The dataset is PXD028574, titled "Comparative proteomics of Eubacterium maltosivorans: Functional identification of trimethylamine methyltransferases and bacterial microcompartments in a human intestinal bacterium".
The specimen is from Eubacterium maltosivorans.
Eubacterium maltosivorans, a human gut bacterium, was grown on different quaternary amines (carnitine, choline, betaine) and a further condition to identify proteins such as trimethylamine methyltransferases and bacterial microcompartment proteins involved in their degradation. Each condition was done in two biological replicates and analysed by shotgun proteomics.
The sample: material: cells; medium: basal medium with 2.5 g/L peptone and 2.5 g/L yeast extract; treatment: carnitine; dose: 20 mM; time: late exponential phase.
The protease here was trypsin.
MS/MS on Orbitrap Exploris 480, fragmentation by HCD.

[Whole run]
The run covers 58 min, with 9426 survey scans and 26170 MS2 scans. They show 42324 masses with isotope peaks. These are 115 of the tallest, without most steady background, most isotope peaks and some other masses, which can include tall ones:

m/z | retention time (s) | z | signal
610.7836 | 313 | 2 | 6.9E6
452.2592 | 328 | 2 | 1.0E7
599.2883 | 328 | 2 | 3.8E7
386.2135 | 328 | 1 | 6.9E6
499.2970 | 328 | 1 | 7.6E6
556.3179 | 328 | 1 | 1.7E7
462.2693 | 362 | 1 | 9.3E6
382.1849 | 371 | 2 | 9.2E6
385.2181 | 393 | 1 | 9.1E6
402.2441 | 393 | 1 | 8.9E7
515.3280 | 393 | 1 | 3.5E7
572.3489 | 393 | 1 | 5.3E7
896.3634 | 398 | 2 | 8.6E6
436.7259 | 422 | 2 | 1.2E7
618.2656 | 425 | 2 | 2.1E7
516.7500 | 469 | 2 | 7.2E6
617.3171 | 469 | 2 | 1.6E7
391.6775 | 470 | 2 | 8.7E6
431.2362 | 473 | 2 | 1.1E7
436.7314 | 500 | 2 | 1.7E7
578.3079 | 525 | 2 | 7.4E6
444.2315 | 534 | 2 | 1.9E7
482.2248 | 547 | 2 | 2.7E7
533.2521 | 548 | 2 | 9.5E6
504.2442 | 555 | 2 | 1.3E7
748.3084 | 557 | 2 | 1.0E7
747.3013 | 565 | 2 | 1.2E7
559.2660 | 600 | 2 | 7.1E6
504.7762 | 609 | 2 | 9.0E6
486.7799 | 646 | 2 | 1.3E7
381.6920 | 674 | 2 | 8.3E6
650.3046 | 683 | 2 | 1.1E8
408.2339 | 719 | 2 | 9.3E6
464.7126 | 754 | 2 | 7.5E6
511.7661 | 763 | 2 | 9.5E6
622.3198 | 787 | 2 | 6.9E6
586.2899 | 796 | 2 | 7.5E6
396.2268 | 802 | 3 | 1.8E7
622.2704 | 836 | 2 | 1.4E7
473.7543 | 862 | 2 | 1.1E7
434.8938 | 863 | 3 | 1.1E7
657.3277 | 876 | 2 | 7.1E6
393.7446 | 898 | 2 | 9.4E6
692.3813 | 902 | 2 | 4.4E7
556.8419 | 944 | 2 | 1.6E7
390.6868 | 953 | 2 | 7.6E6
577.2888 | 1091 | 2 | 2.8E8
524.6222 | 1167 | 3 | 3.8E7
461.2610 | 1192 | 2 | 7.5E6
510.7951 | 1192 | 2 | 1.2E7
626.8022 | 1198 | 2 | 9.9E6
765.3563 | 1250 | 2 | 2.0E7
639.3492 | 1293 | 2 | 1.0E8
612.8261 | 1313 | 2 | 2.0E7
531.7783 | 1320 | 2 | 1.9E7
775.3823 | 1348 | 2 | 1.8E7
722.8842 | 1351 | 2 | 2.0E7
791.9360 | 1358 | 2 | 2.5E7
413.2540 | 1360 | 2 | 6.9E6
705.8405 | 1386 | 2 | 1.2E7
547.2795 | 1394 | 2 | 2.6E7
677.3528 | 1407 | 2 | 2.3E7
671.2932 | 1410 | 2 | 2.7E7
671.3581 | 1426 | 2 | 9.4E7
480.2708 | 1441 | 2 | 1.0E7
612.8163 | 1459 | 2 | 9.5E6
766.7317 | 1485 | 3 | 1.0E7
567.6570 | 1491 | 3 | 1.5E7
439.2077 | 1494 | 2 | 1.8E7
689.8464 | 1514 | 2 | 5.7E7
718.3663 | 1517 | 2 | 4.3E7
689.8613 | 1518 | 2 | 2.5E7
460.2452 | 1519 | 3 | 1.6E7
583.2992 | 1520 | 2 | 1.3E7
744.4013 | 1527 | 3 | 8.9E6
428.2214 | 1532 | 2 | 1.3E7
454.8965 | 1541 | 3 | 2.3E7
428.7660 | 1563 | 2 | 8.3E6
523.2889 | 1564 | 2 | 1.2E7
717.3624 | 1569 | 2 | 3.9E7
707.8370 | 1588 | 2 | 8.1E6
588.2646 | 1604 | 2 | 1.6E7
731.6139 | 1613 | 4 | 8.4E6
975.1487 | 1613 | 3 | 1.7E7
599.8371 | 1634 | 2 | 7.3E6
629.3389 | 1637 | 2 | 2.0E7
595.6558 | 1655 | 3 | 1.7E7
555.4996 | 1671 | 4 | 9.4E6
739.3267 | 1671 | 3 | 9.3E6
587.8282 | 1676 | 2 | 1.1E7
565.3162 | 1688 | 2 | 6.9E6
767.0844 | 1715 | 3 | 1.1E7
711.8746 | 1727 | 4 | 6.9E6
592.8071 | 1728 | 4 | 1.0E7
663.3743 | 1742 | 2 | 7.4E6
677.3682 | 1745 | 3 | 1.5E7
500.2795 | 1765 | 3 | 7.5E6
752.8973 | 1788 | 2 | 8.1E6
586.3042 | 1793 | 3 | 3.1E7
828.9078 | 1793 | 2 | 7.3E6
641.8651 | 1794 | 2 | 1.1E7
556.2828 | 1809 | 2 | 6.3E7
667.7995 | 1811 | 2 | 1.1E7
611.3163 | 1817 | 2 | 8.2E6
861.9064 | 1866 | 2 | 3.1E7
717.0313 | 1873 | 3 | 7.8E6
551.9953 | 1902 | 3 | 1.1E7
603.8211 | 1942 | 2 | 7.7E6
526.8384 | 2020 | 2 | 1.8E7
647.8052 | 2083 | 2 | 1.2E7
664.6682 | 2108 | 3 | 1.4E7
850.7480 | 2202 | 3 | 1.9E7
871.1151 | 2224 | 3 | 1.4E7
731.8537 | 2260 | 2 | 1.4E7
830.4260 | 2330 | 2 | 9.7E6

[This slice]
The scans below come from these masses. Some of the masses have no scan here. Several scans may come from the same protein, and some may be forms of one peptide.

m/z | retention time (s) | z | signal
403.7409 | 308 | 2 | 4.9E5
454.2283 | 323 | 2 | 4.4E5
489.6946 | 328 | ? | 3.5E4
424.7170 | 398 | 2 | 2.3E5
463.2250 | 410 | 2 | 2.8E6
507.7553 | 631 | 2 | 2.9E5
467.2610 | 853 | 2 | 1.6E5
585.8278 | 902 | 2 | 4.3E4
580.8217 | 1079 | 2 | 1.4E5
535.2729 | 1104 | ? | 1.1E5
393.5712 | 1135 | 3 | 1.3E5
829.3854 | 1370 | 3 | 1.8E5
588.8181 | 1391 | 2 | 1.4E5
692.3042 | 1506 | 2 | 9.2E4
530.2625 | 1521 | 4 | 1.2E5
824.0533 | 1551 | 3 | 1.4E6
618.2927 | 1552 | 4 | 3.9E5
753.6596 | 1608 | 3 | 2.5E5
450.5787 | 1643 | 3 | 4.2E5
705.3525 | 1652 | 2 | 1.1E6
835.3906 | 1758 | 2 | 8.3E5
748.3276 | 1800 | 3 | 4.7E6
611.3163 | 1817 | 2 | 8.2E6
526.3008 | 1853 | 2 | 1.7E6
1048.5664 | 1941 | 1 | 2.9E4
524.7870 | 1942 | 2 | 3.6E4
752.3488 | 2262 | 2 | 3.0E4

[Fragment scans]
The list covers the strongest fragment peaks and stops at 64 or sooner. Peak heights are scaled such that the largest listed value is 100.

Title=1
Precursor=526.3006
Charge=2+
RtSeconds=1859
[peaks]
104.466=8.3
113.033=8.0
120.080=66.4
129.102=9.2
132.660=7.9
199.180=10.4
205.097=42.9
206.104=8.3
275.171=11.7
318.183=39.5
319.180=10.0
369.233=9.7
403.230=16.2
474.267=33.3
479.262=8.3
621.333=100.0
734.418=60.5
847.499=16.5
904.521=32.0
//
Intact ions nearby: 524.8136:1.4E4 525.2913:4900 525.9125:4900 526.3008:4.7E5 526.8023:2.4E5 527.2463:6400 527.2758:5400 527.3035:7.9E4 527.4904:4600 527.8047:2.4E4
Marked peaks: 621.333 (y6), 120.080 (imm F), 734.418 (y7), 205.097 (b2), 318.183 (b3), 474.267 (y5), 904.521 (y9), 847.499 (y8), 403.230 (y4), 275.171 (y2), 129.102 (y1-H2O)
Best match: FGLIFAGAQK - 99%

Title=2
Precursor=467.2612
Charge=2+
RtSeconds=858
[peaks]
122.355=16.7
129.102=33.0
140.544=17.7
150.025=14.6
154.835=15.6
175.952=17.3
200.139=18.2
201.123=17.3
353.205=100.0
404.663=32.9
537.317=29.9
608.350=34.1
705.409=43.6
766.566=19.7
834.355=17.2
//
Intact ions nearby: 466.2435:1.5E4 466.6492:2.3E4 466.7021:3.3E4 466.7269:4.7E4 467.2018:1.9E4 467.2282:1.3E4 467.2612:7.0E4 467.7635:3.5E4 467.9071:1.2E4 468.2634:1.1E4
Marked peaks: 353.205 (y6^2), 705.409 (y6), 608.350 (y5), 129.102 (y1-H2O), 537.317 (y4), 201.123 (a2)
Best match: LDPASFRK - 90%

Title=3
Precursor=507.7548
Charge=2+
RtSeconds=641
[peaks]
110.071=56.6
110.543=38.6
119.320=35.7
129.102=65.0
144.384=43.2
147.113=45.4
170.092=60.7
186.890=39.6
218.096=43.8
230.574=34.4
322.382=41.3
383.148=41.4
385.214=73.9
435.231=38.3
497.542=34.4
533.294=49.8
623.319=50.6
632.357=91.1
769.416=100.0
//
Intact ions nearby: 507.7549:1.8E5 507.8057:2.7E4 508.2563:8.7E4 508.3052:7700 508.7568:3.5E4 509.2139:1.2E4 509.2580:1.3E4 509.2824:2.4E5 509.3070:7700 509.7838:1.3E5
Marked peaks: 769.416 (y7), 632.357 (y6), 385.214 (y7^2), 129.102 (y1-H2O), 110.071 (imm H), 533.294 (y5), 147.113 (y1), 218.096 (a2), 383.148 (b3)
Best match: NMHVSEGLK - 99%

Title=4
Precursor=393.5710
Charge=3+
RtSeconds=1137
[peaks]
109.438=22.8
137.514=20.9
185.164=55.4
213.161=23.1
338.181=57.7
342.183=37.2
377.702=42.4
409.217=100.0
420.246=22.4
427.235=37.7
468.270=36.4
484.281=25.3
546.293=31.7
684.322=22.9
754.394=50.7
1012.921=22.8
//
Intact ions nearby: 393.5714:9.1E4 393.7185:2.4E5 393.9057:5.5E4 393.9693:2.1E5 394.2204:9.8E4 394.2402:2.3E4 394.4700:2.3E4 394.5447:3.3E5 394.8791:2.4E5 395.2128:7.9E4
Marked peaks: 185.164 (a2), 754.394 (y7), 377.702 (y7^2), 427.235 (y8^2), 342.183 (y6^2), 546.293 (y5), 213.161 (b2)
Best match: VLLVAHGNSIR - 99%

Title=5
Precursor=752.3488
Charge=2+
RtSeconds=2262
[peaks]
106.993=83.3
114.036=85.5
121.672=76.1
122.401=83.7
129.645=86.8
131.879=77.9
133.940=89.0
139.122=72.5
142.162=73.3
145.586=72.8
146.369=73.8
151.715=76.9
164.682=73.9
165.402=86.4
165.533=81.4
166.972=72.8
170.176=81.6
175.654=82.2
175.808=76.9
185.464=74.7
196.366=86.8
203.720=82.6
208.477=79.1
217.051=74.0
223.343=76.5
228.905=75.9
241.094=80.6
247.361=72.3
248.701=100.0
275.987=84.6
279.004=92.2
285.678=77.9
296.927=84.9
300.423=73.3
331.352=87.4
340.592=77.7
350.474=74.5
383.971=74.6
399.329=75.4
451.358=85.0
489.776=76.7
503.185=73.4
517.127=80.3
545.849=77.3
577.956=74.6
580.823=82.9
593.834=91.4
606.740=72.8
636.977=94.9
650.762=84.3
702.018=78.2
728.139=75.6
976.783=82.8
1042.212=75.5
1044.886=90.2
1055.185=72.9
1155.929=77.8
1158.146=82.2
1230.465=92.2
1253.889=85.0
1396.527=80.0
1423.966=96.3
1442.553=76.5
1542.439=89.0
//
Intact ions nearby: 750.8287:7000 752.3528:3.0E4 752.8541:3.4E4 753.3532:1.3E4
Marked peaks: none
Best match: no confident match

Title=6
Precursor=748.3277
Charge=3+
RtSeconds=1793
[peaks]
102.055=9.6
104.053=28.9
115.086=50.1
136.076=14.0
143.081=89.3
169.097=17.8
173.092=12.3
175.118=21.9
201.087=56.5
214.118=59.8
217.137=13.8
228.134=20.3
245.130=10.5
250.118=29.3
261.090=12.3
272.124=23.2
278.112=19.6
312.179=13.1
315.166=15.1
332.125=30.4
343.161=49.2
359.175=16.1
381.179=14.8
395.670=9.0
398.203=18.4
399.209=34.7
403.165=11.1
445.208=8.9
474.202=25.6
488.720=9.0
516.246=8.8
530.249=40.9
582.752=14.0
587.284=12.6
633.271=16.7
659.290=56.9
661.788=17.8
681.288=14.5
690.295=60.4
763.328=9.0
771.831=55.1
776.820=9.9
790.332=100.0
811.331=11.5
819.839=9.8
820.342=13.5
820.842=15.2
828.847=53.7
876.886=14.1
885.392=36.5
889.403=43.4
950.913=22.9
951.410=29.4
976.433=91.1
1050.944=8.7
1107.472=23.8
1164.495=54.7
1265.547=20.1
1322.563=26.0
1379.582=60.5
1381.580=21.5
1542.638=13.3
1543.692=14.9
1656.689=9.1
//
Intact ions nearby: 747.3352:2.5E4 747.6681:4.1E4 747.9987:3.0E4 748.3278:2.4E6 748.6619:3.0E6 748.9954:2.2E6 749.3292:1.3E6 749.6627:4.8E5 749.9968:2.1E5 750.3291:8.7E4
Marked peaks: 790.332 (y6), 976.433 (y8), 143.081 (b2), 1379.582 (y13), 690.295 (y13^2), 214.118 (b3), 659.290 (y5), 201.087 (internal AE), 771.831 (y14^2), 1164.495 (y10), 828.847 (y15^2), 115.086 (a2), 343.161 (b4), 889.403 (y7), 530.249 (y4), 885.392 (y16^2), 399.209 (y3), 332.125 (internal AEM), 951.410 (y17^2 iso1), 250.118 (internal NY-CO), 104.053 (imm M), 1322.563 (y12), 474.202 (b5), 1107.472 (y9), 272.124 (internal AAE), 950.913 (y17^2), 175.118 (y1), 228.134 (internal LN), 1265.547 (y11), 278.112 (internal NY), 661.788 (y12^2), 633.271 (y11^2), 359.175 (internal MLN), 820.842 (y15-NH3^2 iso1), 315.166 (a4), 681.288 (y13-H2O^2), 876.886 (y16-NH3^2), 136.076 (imm Y), 582.752 (y10^2), 217.137 (internal ML-CO), 820.342 (y15-NH3^2), 1542.638 (y14), 312.179 (y2), 587.284 (b6), 261.090 (internal EM), 173.092 (internal AE-CO), 403.165 (internal AAEM), 245.130 (internal ML), 819.839 (y15-H2O^2), 102.055 (imm E), 1656.689 (y15), 488.720 (y8^2), 395.670 (y6^2), 445.208 (y7^2), 1050.944 (y19^2)
Best match: AAAEMLNYGGTGMSVMEMSHR - 99%

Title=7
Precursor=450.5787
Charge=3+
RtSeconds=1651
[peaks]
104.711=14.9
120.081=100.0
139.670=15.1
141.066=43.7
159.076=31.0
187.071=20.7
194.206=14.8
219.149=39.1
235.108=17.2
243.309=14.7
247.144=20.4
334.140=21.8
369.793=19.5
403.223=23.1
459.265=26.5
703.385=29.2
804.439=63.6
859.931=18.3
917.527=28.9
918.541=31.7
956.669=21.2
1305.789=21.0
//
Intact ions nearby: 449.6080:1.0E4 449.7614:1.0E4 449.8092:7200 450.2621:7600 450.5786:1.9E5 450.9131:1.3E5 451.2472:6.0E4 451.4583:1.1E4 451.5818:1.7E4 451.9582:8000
Marked peaks: 120.081 (imm F), 804.439 (y7), 219.149 (internal FV-CO), 159.076 (a2), 703.385 (y6), 917.527 (y8), 459.265 (y8^2), 334.140 (b3), 187.071 (b2), 247.144 (internal FV)
Best match: ADFVLTGNWAKK - 90%

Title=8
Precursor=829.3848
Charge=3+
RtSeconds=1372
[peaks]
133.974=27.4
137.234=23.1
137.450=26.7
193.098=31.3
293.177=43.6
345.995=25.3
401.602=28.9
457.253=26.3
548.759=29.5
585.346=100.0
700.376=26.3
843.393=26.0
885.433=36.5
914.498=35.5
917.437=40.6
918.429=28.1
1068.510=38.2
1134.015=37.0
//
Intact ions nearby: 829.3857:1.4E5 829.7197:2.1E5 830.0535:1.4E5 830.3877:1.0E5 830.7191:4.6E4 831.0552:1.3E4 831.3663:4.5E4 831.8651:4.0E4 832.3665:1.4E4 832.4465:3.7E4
Marked peaks: 585.346 (y5), 293.177 (y5^2), 917.437 (y16^2), 885.433 (y16-CH4SO^2), 914.498 (y8), 193.098 (a2), 700.376 (y6), 843.393 (b8-H2O)
Best match: GYMTTVHAYTGDQM(ox)TLDGPQRK - 55%; GYM(ox)TTVHAYTGDQMTLDGPQRK - 5%; other - 40%

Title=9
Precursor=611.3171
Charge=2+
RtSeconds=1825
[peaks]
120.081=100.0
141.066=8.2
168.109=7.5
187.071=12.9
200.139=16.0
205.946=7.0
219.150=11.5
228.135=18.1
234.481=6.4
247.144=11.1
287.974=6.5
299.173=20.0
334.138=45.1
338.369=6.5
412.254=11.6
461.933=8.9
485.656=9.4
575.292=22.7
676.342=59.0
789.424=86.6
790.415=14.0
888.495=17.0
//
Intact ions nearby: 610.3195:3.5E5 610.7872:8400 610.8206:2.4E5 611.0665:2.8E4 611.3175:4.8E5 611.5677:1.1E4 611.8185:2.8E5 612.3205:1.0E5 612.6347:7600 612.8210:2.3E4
Relative to scan 7, the neutral mass is about 128.09 Da lighter. Recurring here: scan 7's b2 and b3. Moved by the same mass: that scan's y6 to 575.292 (y5 here), y7 to 676.342 (y6 here), y8 to 789.424 (y7 here).
Marked peaks: 120.081 (imm F), 789.424 (y7), 676.342 (y6), 334.138 (b3), 575.292 (y5), 888.495 (y8), 200.139 (y2-H2O), 187.071 (b2), 219.150 (internal FV-CO), 247.144 (internal FV)
Best match: ADFVLTGNWAK - 99%

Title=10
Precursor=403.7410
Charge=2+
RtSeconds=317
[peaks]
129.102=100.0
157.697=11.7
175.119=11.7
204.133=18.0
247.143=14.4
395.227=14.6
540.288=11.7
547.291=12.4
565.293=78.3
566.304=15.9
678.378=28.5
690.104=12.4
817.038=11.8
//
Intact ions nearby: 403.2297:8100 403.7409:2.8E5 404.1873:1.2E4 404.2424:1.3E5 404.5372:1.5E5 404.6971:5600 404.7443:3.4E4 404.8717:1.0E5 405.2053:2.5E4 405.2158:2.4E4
Marked peaks: 129.102 (y1-H2O), 565.293 (y5), 678.378 (y6), 204.133 (y2), 395.227 (prec-NH3^2), 547.291 (y5-H2O)
Best match: KIYPTGK - 85%; other - 15%

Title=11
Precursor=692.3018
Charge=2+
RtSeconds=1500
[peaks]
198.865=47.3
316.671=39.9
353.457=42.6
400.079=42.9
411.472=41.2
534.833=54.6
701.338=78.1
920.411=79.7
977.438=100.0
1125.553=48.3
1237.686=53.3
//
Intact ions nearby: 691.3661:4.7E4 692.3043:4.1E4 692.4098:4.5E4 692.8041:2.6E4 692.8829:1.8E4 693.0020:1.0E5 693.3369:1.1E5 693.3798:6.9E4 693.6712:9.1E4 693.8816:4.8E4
Marked peaks: 977.438 (y9), 920.411 (y8)
Best match: GAMFGPEGEGFER - 60%; other - 40%

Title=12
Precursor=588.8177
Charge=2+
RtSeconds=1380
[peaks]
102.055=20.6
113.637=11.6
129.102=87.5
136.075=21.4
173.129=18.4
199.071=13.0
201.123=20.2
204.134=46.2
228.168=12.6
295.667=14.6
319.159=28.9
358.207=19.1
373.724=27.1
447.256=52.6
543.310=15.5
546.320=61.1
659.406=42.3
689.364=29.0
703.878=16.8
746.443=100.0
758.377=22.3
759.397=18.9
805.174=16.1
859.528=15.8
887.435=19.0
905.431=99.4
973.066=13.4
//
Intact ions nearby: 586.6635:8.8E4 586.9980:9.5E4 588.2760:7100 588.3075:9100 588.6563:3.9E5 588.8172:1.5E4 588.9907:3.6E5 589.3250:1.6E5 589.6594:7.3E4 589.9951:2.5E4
Marked peaks: none
Best match: unknown

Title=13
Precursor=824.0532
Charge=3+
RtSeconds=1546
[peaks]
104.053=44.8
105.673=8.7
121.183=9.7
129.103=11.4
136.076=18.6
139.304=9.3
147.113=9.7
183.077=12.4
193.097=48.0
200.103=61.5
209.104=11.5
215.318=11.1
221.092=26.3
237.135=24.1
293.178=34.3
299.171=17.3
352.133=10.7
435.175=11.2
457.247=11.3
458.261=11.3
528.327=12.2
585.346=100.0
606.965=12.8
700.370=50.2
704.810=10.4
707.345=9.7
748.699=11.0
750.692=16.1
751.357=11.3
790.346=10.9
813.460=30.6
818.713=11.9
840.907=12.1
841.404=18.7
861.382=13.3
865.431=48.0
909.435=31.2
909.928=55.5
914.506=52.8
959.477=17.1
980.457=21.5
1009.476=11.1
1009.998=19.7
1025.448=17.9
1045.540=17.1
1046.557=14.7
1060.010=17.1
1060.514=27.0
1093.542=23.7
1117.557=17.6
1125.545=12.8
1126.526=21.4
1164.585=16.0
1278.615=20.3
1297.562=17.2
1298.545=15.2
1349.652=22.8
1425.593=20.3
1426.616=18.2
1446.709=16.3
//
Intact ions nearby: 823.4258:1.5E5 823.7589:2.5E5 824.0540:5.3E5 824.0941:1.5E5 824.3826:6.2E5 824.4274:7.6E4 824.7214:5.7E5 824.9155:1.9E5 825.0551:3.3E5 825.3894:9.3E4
Marked peaks: 585.346 (y5), 914.506 (y8), 700.370 (y6), 193.097 (a2), 104.053 (imm M), 293.178 (y5^2), 909.435 (y16^2), 813.460 (y7), 1060.514 (y19^2 iso1), 221.092 (b2), 237.135 (internal VH), 1425.593 (b13), 841.404 (y15^2 iso1), 136.076 (imm Y), 1297.562 (b12), 1060.010 (y19^2), 1045.540 (y9), 1446.709 (y13), 750.692 (y20^3), 861.382 (b8), 1125.545 (y20^2), 528.327 (y4), 840.907 (y15^2), 209.104 (internal HA), 129.103 (y1-H2O), 435.175 (b4-H2O), 1009.476 (y18^2), 790.346 (b7), 352.133 (b3), 147.113 (y1)
Best match: GYMTTVHAYTGDQMTLDGPQRK - 99%

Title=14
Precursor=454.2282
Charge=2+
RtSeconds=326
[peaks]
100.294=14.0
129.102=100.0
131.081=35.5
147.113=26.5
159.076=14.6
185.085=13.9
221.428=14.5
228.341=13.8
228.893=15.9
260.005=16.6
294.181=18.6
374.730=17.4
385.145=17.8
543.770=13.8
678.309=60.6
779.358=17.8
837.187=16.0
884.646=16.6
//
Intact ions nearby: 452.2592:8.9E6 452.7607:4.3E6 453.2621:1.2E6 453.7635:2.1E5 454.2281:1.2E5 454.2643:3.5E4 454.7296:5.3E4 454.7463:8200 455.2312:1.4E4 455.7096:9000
Marked peaks: 129.102 (y1-H2O), 678.309 (y6), 147.113 (y1), 294.181 (y2), 779.358 (y7)
Best match: KTPDGDFK - 99%

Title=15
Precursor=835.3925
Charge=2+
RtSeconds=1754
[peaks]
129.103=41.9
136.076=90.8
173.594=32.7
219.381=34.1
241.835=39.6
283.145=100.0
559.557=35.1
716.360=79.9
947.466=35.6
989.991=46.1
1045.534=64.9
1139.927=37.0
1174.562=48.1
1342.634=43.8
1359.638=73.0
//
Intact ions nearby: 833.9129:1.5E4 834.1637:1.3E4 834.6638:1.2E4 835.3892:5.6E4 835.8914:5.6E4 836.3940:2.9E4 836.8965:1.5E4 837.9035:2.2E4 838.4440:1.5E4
Marked peaks: 283.145 (a2), 136.076 (imm Y), 716.360 (y6), 1359.638 (y12), 1045.534 (y9), 1174.562 (y10), 1342.634 (y12-NH3), 129.103 (y1-H2O)
Best match: YFGQETEVYATFSK - 90%

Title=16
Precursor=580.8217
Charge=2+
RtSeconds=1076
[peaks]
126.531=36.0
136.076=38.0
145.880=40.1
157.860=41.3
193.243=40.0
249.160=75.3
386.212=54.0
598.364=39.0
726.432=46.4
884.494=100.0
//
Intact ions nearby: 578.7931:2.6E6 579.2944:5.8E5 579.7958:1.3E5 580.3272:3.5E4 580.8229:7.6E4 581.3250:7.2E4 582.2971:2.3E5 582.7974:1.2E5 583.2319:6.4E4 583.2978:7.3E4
Marked peaks: 884.494 (y8), 249.160 (a2), 386.212 (y3), 726.432 (y6), 598.364 (y5), 136.076 (imm Y)
Best match: LYSAQVIPNR - 90%

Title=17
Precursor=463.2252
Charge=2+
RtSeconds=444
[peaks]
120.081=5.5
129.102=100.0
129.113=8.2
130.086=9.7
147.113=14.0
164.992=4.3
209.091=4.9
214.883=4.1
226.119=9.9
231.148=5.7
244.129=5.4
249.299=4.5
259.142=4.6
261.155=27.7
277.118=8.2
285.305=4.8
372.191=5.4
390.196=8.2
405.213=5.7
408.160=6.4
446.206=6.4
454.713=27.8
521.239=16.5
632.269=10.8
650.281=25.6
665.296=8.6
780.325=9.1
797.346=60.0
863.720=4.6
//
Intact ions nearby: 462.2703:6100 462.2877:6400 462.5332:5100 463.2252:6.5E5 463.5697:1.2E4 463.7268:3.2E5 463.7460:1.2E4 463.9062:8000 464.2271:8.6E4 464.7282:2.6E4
Marked peaks: 129.102 (y1-H2O), 797.346 (y6), 454.713 (prec-NH3^2), 261.155 (y2), 650.281 (y5), 521.239 (y4), 147.113 (y1), 632.269 (y5-H2O), 130.086 (y1-NH3), 780.325 (y6-NH3), 665.296 (b5), 277.118 (internal FE), 390.196 (y3), 408.160 (internal FEM), 405.213 (b3), 120.081 (imm F), 372.191 (y3-H2O), 244.129 (y2-NH3), 259.142 (b2-NH3)
Best match: KFEMENK - 99%

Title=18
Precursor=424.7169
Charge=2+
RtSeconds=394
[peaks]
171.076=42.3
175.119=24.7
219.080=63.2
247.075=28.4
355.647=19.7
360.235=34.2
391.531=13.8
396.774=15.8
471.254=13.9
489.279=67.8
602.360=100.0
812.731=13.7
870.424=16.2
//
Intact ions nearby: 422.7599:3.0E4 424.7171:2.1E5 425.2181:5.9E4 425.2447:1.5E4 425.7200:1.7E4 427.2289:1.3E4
Marked peaks: 602.360 (y5), 489.279 (y4), 219.080 (a2), 360.235 (y3), 247.075 (b2), 175.119 (y1)
Best match: DMLEGKR - 99%

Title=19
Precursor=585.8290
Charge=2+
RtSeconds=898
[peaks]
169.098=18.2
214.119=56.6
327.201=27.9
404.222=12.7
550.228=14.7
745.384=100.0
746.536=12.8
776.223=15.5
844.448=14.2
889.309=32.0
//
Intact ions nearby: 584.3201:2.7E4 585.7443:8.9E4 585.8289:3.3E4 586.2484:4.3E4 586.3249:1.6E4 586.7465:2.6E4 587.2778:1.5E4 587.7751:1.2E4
Marked peaks: 745.384 (y8), 214.119 (b2), 327.201 (b3), 844.448 (y9)
Best match: VNIVPNSTGAAK - 80%; other - 20%

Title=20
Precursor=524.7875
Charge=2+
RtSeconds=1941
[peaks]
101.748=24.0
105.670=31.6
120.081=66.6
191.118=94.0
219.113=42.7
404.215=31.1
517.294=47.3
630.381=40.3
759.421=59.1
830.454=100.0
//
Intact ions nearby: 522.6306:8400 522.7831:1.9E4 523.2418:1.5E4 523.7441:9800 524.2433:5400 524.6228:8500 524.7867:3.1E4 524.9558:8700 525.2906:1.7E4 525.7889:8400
Marked peaks: 830.454 (y8), 191.118 (a2), 120.081 (imm F), 759.421 (y7), 517.294 (y5), 219.113 (b2), 630.381 (y6), 404.215 (y4)
Best match: AFAEILADAK - 99%

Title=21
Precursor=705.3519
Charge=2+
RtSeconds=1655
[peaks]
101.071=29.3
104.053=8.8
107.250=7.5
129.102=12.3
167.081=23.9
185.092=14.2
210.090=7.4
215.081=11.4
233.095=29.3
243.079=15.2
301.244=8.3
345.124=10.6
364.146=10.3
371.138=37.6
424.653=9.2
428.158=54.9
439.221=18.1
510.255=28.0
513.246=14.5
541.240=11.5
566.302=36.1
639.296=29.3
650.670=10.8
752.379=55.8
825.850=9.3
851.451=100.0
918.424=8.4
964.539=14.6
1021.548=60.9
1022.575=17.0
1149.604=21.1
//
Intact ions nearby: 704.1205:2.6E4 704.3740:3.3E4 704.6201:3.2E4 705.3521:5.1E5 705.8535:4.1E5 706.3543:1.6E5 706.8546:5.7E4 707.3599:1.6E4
Marked peaks: 851.451 (y7), 1021.548 (y9), 752.379 (y6), 428.158 (b4-H2O), 371.138 (b3-H2O), 566.302 (y10-H2O^2), 233.095 (a2), 639.296 (y5), 101.071 (imm Q), 510.255 (y4), 1149.604 (y10), 439.221 (y3), 243.079 (b2-H2O), 964.539 (y8), 129.102 (y1-H2O), 541.240 (b5-H2O), 104.053 (imm M)
Best match: EMQGIVLEAYEK - 99%

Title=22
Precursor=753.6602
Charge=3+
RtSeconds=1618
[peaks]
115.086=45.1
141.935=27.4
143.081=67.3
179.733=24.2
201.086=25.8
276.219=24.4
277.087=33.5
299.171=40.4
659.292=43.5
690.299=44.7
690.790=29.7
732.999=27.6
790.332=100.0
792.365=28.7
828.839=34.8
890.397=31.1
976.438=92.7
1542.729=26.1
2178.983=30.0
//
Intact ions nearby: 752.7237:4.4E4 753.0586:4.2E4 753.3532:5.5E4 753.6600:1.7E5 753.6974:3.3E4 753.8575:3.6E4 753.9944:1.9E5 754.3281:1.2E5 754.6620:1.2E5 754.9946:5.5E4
Relative to scan 6, this peptide measures about 16.00 Da heavier. Recurring here: scan 6's b2, y5, y6, y8, y13^2 and y15^2.
Marked peaks: 790.332 (y6), 976.438 (y8), 143.081 (b2), 115.086 (a2), 690.299 (y13^2), 659.292 (y5), 828.839 (y15^2), 277.087 (internal EM(ox)), 201.086 (internal AE)
Best match: AAAEM(ox)LNYGGTGMSVMEMSHR - 90%

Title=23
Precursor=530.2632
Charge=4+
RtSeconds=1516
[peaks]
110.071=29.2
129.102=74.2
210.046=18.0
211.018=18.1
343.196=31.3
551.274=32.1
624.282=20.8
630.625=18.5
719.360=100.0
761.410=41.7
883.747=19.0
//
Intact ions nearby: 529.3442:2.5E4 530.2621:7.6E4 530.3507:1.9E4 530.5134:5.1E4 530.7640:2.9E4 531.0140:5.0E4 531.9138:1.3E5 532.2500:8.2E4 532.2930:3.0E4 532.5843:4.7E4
Marked peaks: 761.410 (y7), 551.274 (y5), 110.071 (imm H)
Best match: KTPDGDFKDICHPITSSTR - 60%; other - 40%

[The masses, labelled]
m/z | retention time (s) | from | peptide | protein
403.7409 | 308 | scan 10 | KIYPTGK | spoVG
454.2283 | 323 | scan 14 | KTPDGDFK | spoVG
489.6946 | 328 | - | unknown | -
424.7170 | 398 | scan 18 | DMLEGKR | gpmA
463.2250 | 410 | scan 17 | KFEMENK | serC
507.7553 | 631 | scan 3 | NMHVSEGLK | raiA
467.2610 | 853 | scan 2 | LDPASFRK | serC
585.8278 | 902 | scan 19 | VNIVPNSTGAAK (uncertain) | gap, if the peptide is right
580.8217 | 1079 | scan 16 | LYSAQVIPNR | rpoB
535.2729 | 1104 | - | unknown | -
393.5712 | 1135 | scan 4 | VLLVAHGNSIR | gpmA
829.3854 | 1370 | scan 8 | GYMTTVHAYTGDQM(ox)TLDGPQRK (uncertain) | gap, if the peptide is right
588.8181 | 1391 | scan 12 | unknown | -
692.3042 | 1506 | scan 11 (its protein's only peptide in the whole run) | GAMFGPEGEGFER (uncertain) | cysteine-S-conjugate beta-lyase (A0A4P9CER8), if the peptide is right (rests on one peptide)
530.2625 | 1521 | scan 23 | KTPDGDFKDICHPITSSTR (uncertain) | spoVG, if the peptide is right
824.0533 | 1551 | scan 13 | GYMTTVHAYTGDQMTLDGPQRK | gap
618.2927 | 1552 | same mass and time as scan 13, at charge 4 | GYMTTVHAYTGDQMTLDGPQRK | gap
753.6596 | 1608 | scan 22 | AAAEM(ox)LNYGGTGMSVMEMSHR | serC
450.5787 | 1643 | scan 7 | ADFVLTGNWAKK | serC
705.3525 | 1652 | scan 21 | EMQGIVLEAYEK | spoVG
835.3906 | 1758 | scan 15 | YFGQETEVYATFSK | raiA
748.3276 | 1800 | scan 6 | AAAEMLNYGGTGMSVMEMSHR | serC
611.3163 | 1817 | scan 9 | ADFVLTGNWAK | serC
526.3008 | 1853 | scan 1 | FGLIFAGAQK | serC
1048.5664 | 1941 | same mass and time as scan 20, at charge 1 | AFAEILADAK | serC
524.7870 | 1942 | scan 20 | AFAEILADAK | serC
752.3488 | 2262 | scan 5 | unknown | -

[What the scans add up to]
- Scans 1, 2, 6, 7, 9, 17, 20 and 22: 7 peptides of Phosphoserine aminotransferase (serC, A0A4P9CB50). These scans cover residues 22-42, 45-54, 94-105, 133-140, 189-198 and 356-362 of its 362 residues.
- Scans 3 and 15: 2 peptides of Ribosome hibernation promoting factor (raiA, A0A4P9CE77). These scans cover residues 9-17 and 30-43 of its 177 residues.
- Scans 4 and 18: 2 peptides of 2,3-bisphosphoglycerate-dependent phosphoglycerate mutase (gpmA, A0A4P9CF67). These scans cover residues 169-186 of its 247 residues.
- Scans 10, 14 and 21: 3 peptides of Putative septation protein SpoVG (spoVG, A0A4P9C7Q3). These scans cover residues 10-16, 51-58 and 71-82 of its 108 residues. Scan 23 may belong here too.